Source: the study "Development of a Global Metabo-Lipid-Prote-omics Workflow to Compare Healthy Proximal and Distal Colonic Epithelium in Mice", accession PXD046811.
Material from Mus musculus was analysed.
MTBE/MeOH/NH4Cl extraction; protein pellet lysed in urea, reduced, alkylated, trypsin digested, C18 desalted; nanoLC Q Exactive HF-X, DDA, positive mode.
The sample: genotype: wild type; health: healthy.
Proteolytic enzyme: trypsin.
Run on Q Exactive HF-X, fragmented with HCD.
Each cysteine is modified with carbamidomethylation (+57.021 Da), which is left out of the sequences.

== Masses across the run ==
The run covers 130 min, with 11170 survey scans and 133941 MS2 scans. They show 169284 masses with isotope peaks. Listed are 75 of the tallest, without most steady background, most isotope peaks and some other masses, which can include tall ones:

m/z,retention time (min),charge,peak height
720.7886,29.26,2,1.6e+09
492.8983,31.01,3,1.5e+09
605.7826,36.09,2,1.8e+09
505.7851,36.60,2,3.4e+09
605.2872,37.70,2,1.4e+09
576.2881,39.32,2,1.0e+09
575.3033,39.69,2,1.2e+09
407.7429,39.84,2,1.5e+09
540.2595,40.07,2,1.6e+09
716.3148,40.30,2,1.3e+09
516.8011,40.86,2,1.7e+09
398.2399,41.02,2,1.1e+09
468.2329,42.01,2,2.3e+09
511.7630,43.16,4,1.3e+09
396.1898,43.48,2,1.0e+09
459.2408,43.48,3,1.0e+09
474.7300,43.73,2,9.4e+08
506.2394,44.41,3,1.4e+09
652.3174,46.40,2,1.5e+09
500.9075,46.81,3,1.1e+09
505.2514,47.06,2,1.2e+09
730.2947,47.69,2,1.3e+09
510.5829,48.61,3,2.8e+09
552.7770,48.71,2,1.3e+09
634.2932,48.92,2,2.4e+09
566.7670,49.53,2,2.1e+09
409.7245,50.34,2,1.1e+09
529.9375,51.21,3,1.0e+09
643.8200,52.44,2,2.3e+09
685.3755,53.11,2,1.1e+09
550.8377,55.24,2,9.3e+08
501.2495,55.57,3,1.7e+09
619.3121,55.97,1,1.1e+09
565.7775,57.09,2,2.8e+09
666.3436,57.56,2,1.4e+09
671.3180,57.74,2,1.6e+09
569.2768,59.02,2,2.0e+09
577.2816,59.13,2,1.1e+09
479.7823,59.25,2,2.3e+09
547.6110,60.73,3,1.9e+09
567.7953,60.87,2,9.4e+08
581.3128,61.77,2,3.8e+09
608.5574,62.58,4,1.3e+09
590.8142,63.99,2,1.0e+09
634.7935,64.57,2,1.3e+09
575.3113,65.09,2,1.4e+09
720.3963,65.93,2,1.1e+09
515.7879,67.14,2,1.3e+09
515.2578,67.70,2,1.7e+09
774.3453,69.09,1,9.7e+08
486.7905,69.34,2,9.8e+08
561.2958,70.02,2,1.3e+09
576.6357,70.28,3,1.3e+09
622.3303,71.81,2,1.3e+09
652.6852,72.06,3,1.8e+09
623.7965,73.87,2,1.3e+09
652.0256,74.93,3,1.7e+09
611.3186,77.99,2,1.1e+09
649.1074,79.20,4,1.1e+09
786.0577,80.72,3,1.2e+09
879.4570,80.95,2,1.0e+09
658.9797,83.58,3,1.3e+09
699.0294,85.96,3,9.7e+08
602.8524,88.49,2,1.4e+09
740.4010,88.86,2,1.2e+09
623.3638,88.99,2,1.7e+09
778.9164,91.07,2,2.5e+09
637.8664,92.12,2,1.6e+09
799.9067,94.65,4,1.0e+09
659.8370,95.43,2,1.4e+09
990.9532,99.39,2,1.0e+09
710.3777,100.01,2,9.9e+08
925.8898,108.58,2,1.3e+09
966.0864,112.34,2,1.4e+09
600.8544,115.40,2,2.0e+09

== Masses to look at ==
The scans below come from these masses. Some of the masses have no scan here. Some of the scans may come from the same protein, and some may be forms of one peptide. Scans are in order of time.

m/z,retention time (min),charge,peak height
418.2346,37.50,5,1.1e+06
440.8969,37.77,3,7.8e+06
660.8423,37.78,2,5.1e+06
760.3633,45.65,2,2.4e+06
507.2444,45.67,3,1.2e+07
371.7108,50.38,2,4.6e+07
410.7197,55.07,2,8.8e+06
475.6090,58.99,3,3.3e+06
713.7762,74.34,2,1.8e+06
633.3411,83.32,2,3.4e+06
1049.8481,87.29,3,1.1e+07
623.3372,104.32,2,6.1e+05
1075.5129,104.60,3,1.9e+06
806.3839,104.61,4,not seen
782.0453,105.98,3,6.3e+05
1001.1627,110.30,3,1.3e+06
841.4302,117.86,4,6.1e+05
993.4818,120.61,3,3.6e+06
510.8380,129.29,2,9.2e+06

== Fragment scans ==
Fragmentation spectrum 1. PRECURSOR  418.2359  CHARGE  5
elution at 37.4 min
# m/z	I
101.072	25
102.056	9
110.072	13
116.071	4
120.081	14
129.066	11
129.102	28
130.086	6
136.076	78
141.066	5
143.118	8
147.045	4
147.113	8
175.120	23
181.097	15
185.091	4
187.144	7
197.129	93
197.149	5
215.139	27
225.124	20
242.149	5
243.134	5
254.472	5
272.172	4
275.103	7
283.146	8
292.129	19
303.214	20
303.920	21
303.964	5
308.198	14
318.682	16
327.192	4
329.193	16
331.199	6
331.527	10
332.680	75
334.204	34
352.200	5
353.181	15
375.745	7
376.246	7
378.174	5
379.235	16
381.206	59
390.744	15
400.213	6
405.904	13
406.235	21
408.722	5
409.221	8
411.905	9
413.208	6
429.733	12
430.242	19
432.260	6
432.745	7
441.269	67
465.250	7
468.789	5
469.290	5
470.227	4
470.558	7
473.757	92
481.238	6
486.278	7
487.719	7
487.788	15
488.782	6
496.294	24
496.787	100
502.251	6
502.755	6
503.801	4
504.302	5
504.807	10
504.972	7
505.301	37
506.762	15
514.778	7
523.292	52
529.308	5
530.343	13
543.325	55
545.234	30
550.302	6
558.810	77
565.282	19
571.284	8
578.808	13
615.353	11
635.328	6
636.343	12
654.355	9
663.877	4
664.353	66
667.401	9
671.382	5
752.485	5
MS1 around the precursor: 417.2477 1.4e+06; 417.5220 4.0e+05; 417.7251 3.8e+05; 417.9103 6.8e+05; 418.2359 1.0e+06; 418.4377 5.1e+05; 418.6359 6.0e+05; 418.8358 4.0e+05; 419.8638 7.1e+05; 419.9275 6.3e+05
Call: RHEAAVPPLAVSSSRPEKR - 99%
Source protein: Zinc finger CCCH domain-containing protein 14 (Zc3h14, Q8BJ05)
Assignments:
immonium E 102.056
immonium H 110.072
y1 175.120
internal-AAV 242.149
b7^3 254.472
b5^2 283.146
y2 303.214
internal-PPL 308.198
b6^2 332.680
y5-18^2 334.204
internal-PPLA 379.235
b7^2 381.206
b8^2 429.733
y7^2 430.242
y3 432.260
y8-17^2 465.250
y8^2 473.757
b9^2 486.278
y9-17^2 514.778
y9^2 523.292
y4 529.308
y10-17^2 550.302
y10^2 558.810
b5 565.282
y11^2 615.353
y12^2 663.877
b6 664.353
y5-18 667.401

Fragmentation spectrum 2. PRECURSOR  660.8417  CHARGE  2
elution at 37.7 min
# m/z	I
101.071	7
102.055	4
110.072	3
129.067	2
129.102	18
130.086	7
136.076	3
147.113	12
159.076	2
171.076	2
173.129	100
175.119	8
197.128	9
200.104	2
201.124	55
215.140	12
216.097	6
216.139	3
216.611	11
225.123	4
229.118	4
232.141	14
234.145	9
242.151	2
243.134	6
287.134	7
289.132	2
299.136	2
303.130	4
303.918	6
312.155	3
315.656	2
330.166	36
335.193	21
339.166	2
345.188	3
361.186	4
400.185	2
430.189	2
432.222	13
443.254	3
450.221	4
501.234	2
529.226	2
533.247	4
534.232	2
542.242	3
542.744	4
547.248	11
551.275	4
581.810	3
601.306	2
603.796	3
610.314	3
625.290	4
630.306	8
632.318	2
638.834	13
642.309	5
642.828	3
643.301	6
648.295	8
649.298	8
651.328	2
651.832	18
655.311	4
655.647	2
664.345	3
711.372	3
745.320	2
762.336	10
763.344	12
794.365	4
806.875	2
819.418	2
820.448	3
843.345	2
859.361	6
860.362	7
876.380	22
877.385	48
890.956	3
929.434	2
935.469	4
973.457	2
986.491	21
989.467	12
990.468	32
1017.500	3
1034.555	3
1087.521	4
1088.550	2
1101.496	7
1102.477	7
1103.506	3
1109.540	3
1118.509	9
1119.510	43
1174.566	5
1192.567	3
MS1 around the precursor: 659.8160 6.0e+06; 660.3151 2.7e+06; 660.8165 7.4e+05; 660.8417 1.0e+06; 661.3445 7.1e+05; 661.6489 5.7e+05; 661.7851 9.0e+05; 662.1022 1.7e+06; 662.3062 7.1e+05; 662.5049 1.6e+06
Call: TGGAVDRLTDTSK - 99%
Source protein: Tubulin polymerization-promoting protein family member 3 (Tppp3, Q9CRB6)
Assignments:
y1-18 129.102
y1-17 130.086
y1 147.113
b2 159.076
b3 216.097
y2 234.145
b4 287.134
y3 335.193
y4 450.221
b6 501.234
y5-18 533.247
y5-17 534.232
y5 551.275
y11^2 581.810
y12-18^2 601.306
y12^2 610.314
prec-18^2 651.832
y6 664.345
y7 820.448
y8 935.469
b10 986.491
y9 1034.555
b11 1087.521
y10-17 1088.550
b12 1174.566
Probably co-isolated: TVEINNTDAEGR, 2+, precursor 659.82. Ions: y1 175.119, b2 201.124, y2 232.141, b3 330.166, y3 361.186, y4 432.222, y5 547.248, y6 648.295, y7 762.336, y8 876.380, y9 989.467, y10 1118.509

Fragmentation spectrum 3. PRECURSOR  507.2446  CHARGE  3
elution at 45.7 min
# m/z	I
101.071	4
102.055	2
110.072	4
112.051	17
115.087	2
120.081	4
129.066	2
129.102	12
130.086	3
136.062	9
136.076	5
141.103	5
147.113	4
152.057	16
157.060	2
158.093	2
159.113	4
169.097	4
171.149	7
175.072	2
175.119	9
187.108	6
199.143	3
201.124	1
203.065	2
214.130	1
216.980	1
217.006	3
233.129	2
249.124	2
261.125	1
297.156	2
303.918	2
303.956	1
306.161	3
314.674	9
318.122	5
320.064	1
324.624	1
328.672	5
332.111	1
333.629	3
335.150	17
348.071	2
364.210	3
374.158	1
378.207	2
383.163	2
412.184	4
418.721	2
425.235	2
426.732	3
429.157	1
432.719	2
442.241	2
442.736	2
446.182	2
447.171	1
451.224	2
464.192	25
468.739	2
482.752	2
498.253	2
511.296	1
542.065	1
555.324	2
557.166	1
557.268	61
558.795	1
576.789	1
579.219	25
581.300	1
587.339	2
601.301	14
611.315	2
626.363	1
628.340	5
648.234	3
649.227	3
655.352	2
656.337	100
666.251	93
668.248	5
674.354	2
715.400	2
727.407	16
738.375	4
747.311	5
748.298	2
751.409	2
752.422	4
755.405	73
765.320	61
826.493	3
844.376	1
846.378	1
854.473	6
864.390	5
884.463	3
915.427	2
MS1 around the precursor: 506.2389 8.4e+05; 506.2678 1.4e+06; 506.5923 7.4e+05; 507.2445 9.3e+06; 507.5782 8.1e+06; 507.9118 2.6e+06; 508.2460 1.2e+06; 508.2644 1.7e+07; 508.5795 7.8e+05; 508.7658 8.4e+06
Call: GRVEDVVVSDECR - 99%
Source protein: Glucosamine 6-phosphate N-acetyltransferase (Gnpnat1, Q9JK38)
Assignments:
immonium E 102.055
y1-17 158.093
internal-VS-28 159.113
internal-VS-18 169.097
internal-VV-28 171.149
internal-SD-28 175.072
y1 175.119
internal-VS 187.108
internal-VV 199.143
internal-SD 203.065
b2 214.130
y2-17 318.122
y5-18^2 324.624
b6^2 328.672
internal-SDE 332.111
y5^2 333.629
y2 335.150
y6-18^2 374.158
b7^2 378.207
y6^2 383.163
b4 442.241
y3-18 446.182
y3-17 447.171
y3 464.192
b5 557.268
y4 579.219
a6 628.340
y5-18 648.234
y5-17 649.227
b6 656.337
y5 666.251
a7 727.407
b7-17 738.375
y6-18 747.311
y6-17 748.298
b7 755.405
y6 765.320
y7-18 846.378
b8 854.473
y7 864.390

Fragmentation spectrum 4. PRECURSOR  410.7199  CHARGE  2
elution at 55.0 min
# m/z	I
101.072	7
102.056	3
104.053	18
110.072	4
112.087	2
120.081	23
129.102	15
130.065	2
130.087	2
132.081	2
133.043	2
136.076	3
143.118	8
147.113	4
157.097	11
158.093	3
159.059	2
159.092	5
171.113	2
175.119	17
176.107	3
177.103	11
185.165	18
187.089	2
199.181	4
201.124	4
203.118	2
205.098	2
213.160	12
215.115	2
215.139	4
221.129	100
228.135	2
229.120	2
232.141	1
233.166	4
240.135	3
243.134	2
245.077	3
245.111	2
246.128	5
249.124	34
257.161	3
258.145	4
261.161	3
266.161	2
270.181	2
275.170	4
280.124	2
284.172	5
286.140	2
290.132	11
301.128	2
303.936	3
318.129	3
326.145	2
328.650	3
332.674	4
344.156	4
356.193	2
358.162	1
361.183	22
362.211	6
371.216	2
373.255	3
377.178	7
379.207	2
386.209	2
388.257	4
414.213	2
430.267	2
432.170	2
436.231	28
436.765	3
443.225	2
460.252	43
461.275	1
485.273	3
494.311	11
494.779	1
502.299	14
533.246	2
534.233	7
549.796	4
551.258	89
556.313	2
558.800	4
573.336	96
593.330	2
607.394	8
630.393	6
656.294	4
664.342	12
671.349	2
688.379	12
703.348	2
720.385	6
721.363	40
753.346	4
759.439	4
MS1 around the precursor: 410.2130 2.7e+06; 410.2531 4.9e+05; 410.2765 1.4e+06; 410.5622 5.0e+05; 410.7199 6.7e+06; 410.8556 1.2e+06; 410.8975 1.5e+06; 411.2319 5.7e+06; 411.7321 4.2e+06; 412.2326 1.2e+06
Call: KAGEM[Oxidation]LR - 55%; else something unlisted - 45%
Source protein: MutS protein homolog 4 (Msh4, Q99MT2), if the peptide is right
Assignments:
immonium E 102.056
immonium M 104.053
immonium R-17 112.087
y1-17 158.093
y1 175.119
b3-17 240.135
b3 257.161
b4 386.209
b5 533.246
Probably co-isolated: TFLVGER, 2+, precursor 411.23. Ions: b2 249.124, y3 361.183, y4 460.252, b4 461.275, y5 573.336

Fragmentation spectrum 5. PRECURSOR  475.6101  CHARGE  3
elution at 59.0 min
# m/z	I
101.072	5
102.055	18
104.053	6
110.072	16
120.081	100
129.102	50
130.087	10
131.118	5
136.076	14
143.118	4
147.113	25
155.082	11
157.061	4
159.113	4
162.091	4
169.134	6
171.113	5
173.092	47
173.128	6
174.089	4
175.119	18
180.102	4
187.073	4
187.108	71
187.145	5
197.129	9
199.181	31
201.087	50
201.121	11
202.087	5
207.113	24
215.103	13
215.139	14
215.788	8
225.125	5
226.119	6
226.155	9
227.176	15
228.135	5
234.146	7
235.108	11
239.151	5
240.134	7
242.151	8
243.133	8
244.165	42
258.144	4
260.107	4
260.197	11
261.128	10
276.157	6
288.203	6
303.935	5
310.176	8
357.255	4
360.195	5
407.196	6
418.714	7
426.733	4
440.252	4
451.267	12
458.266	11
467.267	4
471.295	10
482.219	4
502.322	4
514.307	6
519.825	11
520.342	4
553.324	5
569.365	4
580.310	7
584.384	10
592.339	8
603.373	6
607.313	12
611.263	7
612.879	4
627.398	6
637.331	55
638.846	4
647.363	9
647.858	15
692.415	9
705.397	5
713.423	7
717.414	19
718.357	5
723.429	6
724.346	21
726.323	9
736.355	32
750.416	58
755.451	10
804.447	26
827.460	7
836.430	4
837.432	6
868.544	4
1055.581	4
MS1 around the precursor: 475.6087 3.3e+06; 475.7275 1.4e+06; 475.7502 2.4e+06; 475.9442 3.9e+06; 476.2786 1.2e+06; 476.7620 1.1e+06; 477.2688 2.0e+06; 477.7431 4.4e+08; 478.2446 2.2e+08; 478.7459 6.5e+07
Call: IQKDINELNLPK - 90%
Source protein: NEDD8-conjugating enzyme Ubc12 (Ube2m, P61082)
Assignments:
immonium Q 101.072
immonium E 102.055
y1-18 129.102
y1-17 130.087
y1 147.113
b2-17 225.125
y2-18 226.155
b2 242.151
y2 244.165
y3 357.255
b4-18 467.267
y4 471.295
y5 584.384
y10^2 592.339
y11-18^2 647.363
y11-17^2 647.858
y6 713.423
y7 827.460
y9 1055.581

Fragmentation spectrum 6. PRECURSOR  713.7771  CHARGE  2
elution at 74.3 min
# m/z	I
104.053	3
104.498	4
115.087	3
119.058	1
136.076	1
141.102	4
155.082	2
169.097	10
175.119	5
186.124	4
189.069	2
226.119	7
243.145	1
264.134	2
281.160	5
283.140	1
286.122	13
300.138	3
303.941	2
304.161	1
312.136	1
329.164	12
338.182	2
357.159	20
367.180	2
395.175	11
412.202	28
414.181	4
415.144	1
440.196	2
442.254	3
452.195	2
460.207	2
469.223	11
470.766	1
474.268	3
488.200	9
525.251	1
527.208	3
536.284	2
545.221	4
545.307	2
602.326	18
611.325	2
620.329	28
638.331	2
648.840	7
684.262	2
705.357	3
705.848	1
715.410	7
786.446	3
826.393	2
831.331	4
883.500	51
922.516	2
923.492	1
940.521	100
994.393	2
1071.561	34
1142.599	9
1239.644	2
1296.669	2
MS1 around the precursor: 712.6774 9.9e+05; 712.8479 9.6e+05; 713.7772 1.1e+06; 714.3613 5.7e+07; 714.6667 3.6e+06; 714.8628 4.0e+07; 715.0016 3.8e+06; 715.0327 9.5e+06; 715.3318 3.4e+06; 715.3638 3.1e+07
Call: ESDTYFCMSMR - 90%
Source protein: Peptidyl-glycine alpha-amidating monooxygenase (Pam, P97467)
Assignments:
immonium M 104.053
immonium Y 136.076
y1 175.119
b4-18 415.144
y5 684.262
y6 831.331
y7 994.393

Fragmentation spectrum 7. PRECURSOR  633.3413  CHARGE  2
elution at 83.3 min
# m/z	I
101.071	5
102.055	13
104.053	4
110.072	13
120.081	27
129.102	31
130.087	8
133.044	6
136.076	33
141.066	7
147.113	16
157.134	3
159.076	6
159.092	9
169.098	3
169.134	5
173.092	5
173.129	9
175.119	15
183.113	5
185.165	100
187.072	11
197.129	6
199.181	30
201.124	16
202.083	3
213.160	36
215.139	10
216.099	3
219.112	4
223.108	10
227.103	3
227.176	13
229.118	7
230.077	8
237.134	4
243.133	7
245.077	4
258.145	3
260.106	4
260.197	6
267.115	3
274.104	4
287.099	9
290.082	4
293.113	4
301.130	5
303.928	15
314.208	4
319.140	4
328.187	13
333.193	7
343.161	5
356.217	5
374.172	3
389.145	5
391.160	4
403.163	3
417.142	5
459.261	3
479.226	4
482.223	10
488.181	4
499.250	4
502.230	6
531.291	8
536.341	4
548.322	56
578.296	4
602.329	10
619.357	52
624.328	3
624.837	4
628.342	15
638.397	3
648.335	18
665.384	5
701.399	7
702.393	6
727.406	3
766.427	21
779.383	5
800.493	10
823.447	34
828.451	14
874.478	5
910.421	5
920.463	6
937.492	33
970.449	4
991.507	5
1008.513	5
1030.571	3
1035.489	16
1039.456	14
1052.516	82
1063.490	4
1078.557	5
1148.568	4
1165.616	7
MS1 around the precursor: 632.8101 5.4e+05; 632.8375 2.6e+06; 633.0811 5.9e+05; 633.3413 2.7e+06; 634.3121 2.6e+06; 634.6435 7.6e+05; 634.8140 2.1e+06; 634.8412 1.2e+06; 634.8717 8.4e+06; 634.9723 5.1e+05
Call: VLDNGFAPYLR selected as M+1 - 90%
Source protein: Polypeptide N-acetylgalactosaminyltransferase 12 (Galnt12, Q8BGT9)
Assignments:
immonium F 120.081
immonium Y 136.076
internal-AP 169.098
y1 175.119
a2 185.165
internal-LD-28 201.124
internal-DN-28 202.083
b2 213.160
internal-FA 219.112
internal-LD 229.118
internal-DN 230.077
internal-DNG 287.099
internal-NGF 319.140
b3 328.187
internal-LDN 343.161
internal-FAPY 479.226
b5-17 482.223
b5 499.250
y4-17 531.291
y4 548.322
y5-17 602.329
y5 619.357
prec-17^2 624.328
y6 766.427
y7 823.447
y8-17 920.463
y8 937.492
y9-17 1035.489
y9 1052.516
y10-17 1148.568

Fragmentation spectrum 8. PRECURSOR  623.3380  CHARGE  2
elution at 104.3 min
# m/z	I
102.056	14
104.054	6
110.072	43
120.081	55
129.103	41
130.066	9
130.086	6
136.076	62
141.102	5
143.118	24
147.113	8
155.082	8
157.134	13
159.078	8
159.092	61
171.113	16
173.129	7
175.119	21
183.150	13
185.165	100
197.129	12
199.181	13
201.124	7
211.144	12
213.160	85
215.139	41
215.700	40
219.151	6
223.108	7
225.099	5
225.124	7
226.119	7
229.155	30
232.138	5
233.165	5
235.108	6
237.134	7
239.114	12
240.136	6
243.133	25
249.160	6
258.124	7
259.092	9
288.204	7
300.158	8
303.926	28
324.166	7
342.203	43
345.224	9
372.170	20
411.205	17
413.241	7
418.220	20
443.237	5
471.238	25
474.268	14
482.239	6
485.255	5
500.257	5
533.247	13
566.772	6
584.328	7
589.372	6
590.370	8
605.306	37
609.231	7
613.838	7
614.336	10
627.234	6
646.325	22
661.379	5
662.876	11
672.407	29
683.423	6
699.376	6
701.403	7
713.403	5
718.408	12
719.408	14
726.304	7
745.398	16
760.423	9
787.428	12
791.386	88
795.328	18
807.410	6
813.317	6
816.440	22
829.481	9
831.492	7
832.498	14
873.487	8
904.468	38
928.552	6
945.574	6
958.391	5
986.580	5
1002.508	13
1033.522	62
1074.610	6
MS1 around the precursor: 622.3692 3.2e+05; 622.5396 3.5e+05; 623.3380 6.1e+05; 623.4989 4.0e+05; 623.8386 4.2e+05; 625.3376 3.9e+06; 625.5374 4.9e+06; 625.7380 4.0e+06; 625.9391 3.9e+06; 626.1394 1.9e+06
Call: VLEIWMELGR - 99%
Source protein: Extracellular superoxide dismutase [Cu-Zn] (Sod3, O09164)
Assignments:
immonium E 102.056
immonium M 104.054
immonium W 159.092
y1 175.119
a2 185.165
b2 213.160
y2 232.138
internal-ELG 300.158
b3 342.203
y3 345.224
y4 474.268
y5 605.306
prec-18^2 614.336
y6 791.386
y7 904.468
y8 1033.522

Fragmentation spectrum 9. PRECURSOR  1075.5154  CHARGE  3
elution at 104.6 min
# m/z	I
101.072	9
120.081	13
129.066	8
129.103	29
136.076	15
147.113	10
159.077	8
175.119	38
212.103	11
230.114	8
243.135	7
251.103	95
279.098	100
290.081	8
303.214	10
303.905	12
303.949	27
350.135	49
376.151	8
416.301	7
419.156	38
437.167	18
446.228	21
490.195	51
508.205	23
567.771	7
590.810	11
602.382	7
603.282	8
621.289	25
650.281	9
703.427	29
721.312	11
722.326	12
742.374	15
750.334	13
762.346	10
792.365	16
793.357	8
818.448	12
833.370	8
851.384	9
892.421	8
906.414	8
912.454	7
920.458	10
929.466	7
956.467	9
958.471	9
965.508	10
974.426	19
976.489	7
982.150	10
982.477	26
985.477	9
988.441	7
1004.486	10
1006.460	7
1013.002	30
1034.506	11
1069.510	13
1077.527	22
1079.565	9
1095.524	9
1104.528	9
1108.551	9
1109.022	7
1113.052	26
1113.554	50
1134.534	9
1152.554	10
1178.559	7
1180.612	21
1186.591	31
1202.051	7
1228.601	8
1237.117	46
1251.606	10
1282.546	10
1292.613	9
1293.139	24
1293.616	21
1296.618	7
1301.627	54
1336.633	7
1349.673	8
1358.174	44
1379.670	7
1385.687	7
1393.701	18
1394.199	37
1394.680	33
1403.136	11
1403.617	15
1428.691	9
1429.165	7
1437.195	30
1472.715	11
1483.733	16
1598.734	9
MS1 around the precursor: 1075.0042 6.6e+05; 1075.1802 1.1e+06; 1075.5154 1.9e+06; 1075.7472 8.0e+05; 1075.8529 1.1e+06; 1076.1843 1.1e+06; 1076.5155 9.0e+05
Call: DYASALETFAEGQKLDSTDTNFDTWIKR selected as M+2 - 99%
Source protein: Protein SGT1 homolog (Sugt1, Q9CX34)
Assignments:
immonium Q 101.072
immonium F 120.081
immonium Y 136.076
internal-AS 159.077
y1 175.119
internal-ASA-18 212.103
internal-ASA 230.114
internal-LE 243.135
a2 251.103
b2 279.098
y2 303.214
b3 350.135
y3 416.301
b4-18 419.156
b4 437.167
b5-18 490.195
b5 508.205
y9^2 590.810
y4 602.382
b6-18 603.282
b6 621.289
y5 703.427
y12^2 742.374
b7 750.334
y6 818.448
b8-18 833.370
b8 851.384
y15^2 920.458
y25^3 958.471
y7 965.508
y26^3 982.150
y26^3 isotope 982.477
y17-17^2 1004.486
y17^2 1013.002
y18^2 1077.527
y8 1079.565
y19-17^2 1104.528
y19^2 1113.052
y19^2 isotope 1113.554
y9 1180.612
y20^2 1186.591
y21-17^2 1228.601
y21^2 1237.117
y22-18^2 1292.613
y22^2 1301.627
y23-17^2 1349.673
y23^2 1358.174
y11-17 1379.670
y24^2 1393.701
y24^2 isotope 1394.199
y25-17^2 1428.691
y25^2 1437.195
y26^2 1472.715
y12 1483.733
y13 1598.734

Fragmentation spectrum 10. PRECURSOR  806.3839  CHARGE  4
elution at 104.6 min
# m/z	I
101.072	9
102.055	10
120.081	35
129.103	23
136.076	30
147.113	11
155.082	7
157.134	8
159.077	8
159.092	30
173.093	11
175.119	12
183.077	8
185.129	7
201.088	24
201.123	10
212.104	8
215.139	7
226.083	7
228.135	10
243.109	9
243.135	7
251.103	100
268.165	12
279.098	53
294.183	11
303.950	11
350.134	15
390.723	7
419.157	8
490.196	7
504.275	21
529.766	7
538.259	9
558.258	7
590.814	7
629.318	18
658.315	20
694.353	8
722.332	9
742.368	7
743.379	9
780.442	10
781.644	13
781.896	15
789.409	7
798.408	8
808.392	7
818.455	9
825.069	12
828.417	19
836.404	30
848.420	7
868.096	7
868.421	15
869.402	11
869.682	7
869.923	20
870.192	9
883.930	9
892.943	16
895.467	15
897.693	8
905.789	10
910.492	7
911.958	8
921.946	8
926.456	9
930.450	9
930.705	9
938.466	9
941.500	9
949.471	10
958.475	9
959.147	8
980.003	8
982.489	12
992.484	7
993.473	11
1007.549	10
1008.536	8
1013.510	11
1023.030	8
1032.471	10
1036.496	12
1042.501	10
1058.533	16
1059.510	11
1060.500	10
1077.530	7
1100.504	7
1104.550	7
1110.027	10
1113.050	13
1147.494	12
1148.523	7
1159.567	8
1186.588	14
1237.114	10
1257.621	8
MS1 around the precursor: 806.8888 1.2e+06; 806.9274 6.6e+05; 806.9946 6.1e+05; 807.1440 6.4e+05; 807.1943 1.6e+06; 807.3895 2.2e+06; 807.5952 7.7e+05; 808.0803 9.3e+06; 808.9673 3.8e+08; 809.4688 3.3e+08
Call: DYASALETFAEGQKLDSTDTNFDTWIKR - 90%
Source protein: Protein SGT1 homolog (Sugt1, Q9CX34)
Assignments:
immonium Q 101.072
immonium E 102.055
immonium F 120.081
immonium Y 136.076
immonium W 159.092
y1 175.119
a2 251.103
b2 279.098
b3 350.134
b4-18 419.157
b5-18 490.196
y9^2 590.814
y12^2 742.368
y6 818.455
y21^3 825.069
y22^3 868.096
y23^3 905.789
y15-17^2 911.958
y25^3 958.475
y27^3 1036.496
y18^2 1077.530
y19-17^2 1104.550
y19^2 1113.050
y20^2 1186.588
y21^2 1237.114

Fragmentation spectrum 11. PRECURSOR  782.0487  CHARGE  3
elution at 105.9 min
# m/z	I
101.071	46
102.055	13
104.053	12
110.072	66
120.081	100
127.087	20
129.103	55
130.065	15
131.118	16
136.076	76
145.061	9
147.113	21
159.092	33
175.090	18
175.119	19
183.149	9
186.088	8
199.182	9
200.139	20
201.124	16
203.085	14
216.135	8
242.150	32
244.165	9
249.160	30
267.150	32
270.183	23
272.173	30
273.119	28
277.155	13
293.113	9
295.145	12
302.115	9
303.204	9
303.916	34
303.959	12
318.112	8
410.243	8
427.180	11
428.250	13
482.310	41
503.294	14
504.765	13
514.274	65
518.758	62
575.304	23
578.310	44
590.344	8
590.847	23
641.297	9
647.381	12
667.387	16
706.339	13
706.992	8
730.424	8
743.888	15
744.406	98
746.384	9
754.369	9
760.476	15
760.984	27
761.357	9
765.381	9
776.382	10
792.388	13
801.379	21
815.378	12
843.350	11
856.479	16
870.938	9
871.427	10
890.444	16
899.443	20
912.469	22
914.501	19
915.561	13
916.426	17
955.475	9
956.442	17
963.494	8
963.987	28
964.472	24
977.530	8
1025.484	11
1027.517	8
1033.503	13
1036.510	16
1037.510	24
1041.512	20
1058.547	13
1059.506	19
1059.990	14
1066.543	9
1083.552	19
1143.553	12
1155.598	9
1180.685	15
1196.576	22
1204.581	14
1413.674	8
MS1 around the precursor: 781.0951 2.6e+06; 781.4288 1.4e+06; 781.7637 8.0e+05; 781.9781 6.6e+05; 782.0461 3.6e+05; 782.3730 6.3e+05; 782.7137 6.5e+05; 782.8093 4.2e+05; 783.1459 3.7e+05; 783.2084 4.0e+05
Call: AMDPEAEVLLAYEMNGQPLPR - 99%
Source protein: Sulfite oxidase, mitochondrial (Suox, Q8R086)
Assignments:
immonium Q 101.071
immonium E 102.055
immonium M 104.053
immonium Y 136.076
a2 175.090
y1 175.119
b2 203.085
y2 272.173
b3 318.112
y4 482.310
y6 667.387
prec-17^3 776.382
b8 843.350
y8 912.469
b9 956.442
y9 1041.512
y10 1204.581

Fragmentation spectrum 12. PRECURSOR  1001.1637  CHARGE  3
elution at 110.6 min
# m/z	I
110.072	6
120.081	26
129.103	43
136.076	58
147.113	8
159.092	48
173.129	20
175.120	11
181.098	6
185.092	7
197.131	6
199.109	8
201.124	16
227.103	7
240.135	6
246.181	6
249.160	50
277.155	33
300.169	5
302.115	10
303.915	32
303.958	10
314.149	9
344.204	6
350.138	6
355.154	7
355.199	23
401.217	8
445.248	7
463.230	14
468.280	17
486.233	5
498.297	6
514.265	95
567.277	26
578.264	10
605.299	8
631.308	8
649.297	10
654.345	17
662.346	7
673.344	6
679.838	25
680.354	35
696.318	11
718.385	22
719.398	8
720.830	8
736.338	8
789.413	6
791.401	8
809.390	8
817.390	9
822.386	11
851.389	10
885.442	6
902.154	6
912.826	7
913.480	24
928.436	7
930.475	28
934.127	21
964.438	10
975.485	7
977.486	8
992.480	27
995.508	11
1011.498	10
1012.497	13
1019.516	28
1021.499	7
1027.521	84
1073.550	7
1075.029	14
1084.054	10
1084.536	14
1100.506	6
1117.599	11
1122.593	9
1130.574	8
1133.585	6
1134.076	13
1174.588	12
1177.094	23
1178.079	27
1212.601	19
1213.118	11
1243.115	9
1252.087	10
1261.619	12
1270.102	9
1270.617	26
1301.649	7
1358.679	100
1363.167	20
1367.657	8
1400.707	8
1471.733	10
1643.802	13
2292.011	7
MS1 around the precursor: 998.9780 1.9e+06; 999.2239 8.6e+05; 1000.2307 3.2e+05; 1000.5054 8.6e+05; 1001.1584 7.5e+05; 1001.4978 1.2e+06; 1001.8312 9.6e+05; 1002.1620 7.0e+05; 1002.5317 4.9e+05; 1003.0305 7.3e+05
Call: YLWDASVEPDPEKIPSFPPDLGFPER - 99%
Source protein: NADH dehydrogenase [ubiquinone] 1 beta subcomplex subunit 7 (Ndufb7, Q9CR61)
Assignments:
immonium F 120.081
immonium Y 136.076
immonium W 159.092
y1 175.120
internal-PS 185.092
internal-EP-28 199.109
internal-EP 227.103
a2 249.160
b2 277.155
internal-LW 300.169
internal-WD 302.115
internal-PEK 355.199
y3 401.217
internal-IPSF 445.248
b3 463.230
internal-PEKI 468.280
internal-LWDA 486.233
y9^2 514.265
internal-PDPEK 567.277
b4 578.264
y5 605.299
y11^2 631.308
b5 649.297
y12^2 679.838
y6 718.385
b6 736.338
b7-18 817.390
b14^2 822.386
y16^2 913.480
y8 930.475
b8 964.438
y18^2 1019.516
y9 1027.521
y19-18^2 1075.029
y19^2 1084.054
y20^2 1133.585
y10 1174.588
y21^2 1177.094
y22^2 1212.601
y11 1261.619
y23^2 1270.102
y12 1358.679
y24^2 1363.167
y13 1471.733
b14 1643.802

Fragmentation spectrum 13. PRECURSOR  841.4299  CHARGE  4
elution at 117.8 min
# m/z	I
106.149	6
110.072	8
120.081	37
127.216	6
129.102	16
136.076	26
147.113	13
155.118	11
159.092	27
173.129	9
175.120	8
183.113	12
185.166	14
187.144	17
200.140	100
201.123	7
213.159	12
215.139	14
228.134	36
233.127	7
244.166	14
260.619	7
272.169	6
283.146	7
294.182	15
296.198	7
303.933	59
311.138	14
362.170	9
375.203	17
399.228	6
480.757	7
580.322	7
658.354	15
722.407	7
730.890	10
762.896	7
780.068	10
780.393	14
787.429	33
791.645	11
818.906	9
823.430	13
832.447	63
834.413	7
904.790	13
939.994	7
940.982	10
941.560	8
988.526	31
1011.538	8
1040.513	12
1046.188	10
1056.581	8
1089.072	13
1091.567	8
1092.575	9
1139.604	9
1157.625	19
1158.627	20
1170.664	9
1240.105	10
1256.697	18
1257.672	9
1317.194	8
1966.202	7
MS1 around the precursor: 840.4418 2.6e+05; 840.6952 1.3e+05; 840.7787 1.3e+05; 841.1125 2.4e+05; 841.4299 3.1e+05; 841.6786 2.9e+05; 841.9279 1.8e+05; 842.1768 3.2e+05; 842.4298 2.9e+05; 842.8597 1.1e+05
Call: NLFYLPHGLSIDTDGNYWVTDVALHQVFK - 90%
Source protein: Peptidyl-glycine alpha-amidating monooxygenase (Pam, P97467)
Assignments:
immonium H 110.072
immonium F 120.081
y1-18 129.102
immonium Y 136.076
y1 147.113
immonium W 159.092
a2 200.140
b2 228.134
y2 294.182
b3 375.203
y5 658.354
y24^3 904.790
y8 941.560
y9 1056.581
y10-18 1139.604
y10 1157.625
y10 isotope 1158.627
y11 1256.697

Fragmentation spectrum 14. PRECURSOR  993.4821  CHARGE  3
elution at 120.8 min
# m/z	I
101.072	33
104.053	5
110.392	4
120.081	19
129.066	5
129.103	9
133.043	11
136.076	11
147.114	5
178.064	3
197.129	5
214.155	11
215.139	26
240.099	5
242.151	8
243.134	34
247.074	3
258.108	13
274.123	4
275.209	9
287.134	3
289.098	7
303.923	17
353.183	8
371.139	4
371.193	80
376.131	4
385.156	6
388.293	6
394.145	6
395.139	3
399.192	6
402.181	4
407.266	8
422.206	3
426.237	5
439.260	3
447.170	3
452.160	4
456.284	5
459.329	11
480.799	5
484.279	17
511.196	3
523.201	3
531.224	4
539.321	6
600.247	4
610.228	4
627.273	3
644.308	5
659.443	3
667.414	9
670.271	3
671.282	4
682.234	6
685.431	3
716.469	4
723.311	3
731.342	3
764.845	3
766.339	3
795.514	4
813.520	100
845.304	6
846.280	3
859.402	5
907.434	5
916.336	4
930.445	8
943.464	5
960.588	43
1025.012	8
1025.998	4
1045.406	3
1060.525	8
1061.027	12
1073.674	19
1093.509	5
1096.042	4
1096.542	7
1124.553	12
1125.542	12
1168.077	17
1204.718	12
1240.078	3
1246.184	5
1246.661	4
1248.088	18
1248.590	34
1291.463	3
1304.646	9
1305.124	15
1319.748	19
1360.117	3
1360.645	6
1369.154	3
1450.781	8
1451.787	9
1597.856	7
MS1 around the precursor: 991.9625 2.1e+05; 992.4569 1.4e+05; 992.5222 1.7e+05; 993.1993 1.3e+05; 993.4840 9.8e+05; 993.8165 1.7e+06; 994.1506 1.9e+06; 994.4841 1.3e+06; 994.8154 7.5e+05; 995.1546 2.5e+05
Call: IEQLCSGAAYCQFMDMLFPGSIALKK - 99%
Source protein: Microtubule-associated protein RP/EB family member 1 (Mapre1, Q61166)
Assignments:
immonium Q 101.072
immonium M 104.053
immonium F 120.081
internal-GA 129.066
y1-18 129.103
immonium C(cam) 133.043
immonium Y 136.076
y1 147.114
internal-QL-28 214.155
a2 215.139
internal-EQ-18 240.099
internal-QL 242.151
b2 243.134
internal-MD 247.074
internal-EQ 258.108
internal-LC 274.123
y2 275.209
internal-SGAA 287.134
internal-CQ 289.098
b3-18 353.183
b3 371.193
internal-CSGA 376.131
y3 388.293
internal-FMD 394.145
internal-AYC 395.139
internal-QLC 402.181
y8^2 407.266
internal-PGSIA 426.237
internal-YCQ 452.160
a4 456.284
y4 459.329
y9^2 480.799
b4 484.279
internal-AYCQ 523.201
internal-EQLC 531.224
internal-PGSIAL 539.321
b5-17 627.273
b5 644.308
y6 659.443
y7 716.469
b6 731.342
y8-18 795.514
y8 813.520
b8 859.402
b9 930.445
y16^2 943.464
y9 960.588
y17^2 1025.012
y18^2 1060.525
y18^2 isotope 1061.027
y10 1073.674
b10 1093.509
y19^2 1096.042
y19^2 isotope 1096.542
y20^2 1124.553
y21^2 1168.077
y11 1204.718
y22^2 1248.088
y22^2 isotope 1248.590
y23^2 1304.646
y12 1319.748
y13 1450.781
y13 isotope 1451.787
y14 1597.856

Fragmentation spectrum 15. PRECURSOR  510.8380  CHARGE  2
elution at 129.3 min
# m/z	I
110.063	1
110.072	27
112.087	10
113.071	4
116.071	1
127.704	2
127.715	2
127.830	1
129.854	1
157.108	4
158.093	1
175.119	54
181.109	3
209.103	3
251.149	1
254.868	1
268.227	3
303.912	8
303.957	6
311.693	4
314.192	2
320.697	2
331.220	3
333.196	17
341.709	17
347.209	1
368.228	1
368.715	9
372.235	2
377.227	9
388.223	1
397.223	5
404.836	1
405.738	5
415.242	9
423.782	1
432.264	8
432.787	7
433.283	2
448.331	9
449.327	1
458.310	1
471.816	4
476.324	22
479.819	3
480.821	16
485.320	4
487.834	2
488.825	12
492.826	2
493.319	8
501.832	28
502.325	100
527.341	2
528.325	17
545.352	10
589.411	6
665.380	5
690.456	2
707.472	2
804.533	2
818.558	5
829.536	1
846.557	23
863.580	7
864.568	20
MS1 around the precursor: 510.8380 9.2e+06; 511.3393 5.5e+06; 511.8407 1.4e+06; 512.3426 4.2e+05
Call: [Myristoyl]-GAHLTRR - 90%
Source protein: NADH dehydrogenase [ubiquinone] 1 beta subcomplex subunit 7 (Ndufb7, Q9CR61)
Assignments:
immonium H 110.072
immonium R-17 112.087
y1-18 157.108
y1-17 158.093
y1 175.119
internal-AH-28 181.109
internal-AH 209.103
internal-HL 251.149
b1 268.227
y2-17 314.192
y2 331.220
y5-17^2 333.196
y5^2 341.709
y6-17^2 368.715
y6^2 377.227
y3-17 415.242
b6^2 423.782
y3 432.264
a3 448.331
b3-18 458.310
b3 476.324
prec-18^2 501.832
prec-17^2 502.325
y4-18 527.341
y4-17 528.325
y4 545.352
b4 589.411
y5-17 665.380
b5 690.456
a6 818.558
b6-17 829.536
b6 846.557

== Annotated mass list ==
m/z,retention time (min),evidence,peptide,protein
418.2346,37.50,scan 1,RHEAAVPPLAVSSSRPEKR,Zc3h14
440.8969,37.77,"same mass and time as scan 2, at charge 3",TGGAVDRLTDTSK,Tppp3
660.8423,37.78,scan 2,TGGAVDRLTDTSK,Tppp3
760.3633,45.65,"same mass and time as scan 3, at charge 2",GRVEDVVVSDECR,Gnpnat1
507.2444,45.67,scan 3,GRVEDVVVSDECR,Gnpnat1
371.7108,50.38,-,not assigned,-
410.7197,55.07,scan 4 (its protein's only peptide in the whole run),KAGEM[Oxidation]LR (uncertain),"Msh4, if the peptide is right (rests on one peptide)"
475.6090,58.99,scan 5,IQKDINELNLPK,Ube2m
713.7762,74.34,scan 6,ESDTYFCMSMR,Pam
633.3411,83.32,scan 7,VLDNGFAPYLR selected as M+1,Galnt12
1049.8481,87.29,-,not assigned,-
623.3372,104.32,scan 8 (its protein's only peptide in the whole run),VLEIWMELGR,Sod3 (rests on one peptide)
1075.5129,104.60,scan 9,DYASALETFAEGQKLDSTDTNFDTWIKR selected as M+2,Sugt1
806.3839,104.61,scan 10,DYASALETFAEGQKLDSTDTNFDTWIKR,Sugt1
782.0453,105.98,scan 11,AMDPEAEVLLAYEMNGQPLPR,Suox
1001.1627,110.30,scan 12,YLWDASVEPDPEKIPSFPPDLGFPER,Ndufb7
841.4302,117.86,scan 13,NLFYLPHGLSIDTDGNYWVTDVALHQVFK,Pam
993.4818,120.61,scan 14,IEQLCSGAAYCQFMDMLFPGSIALKK,Mapre1
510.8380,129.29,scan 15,[Myristoyl]-GAHLTRR,Ndufb7

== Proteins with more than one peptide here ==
- Scans 6 and 13: 2 peptides of Peptidyl-glycine alpha-amidating monooxygenase (Pam, P97467). These scans cover residues 74-84 and 579-607 of its 979 residues.
- Scans 12 and 15: 2 peptides of NADH dehydrogenase [ubiquinone] 1 beta subcomplex subunit 7 (Ndufb7, Q9CR61). These scans cover residues 2-34 of its 137 residues.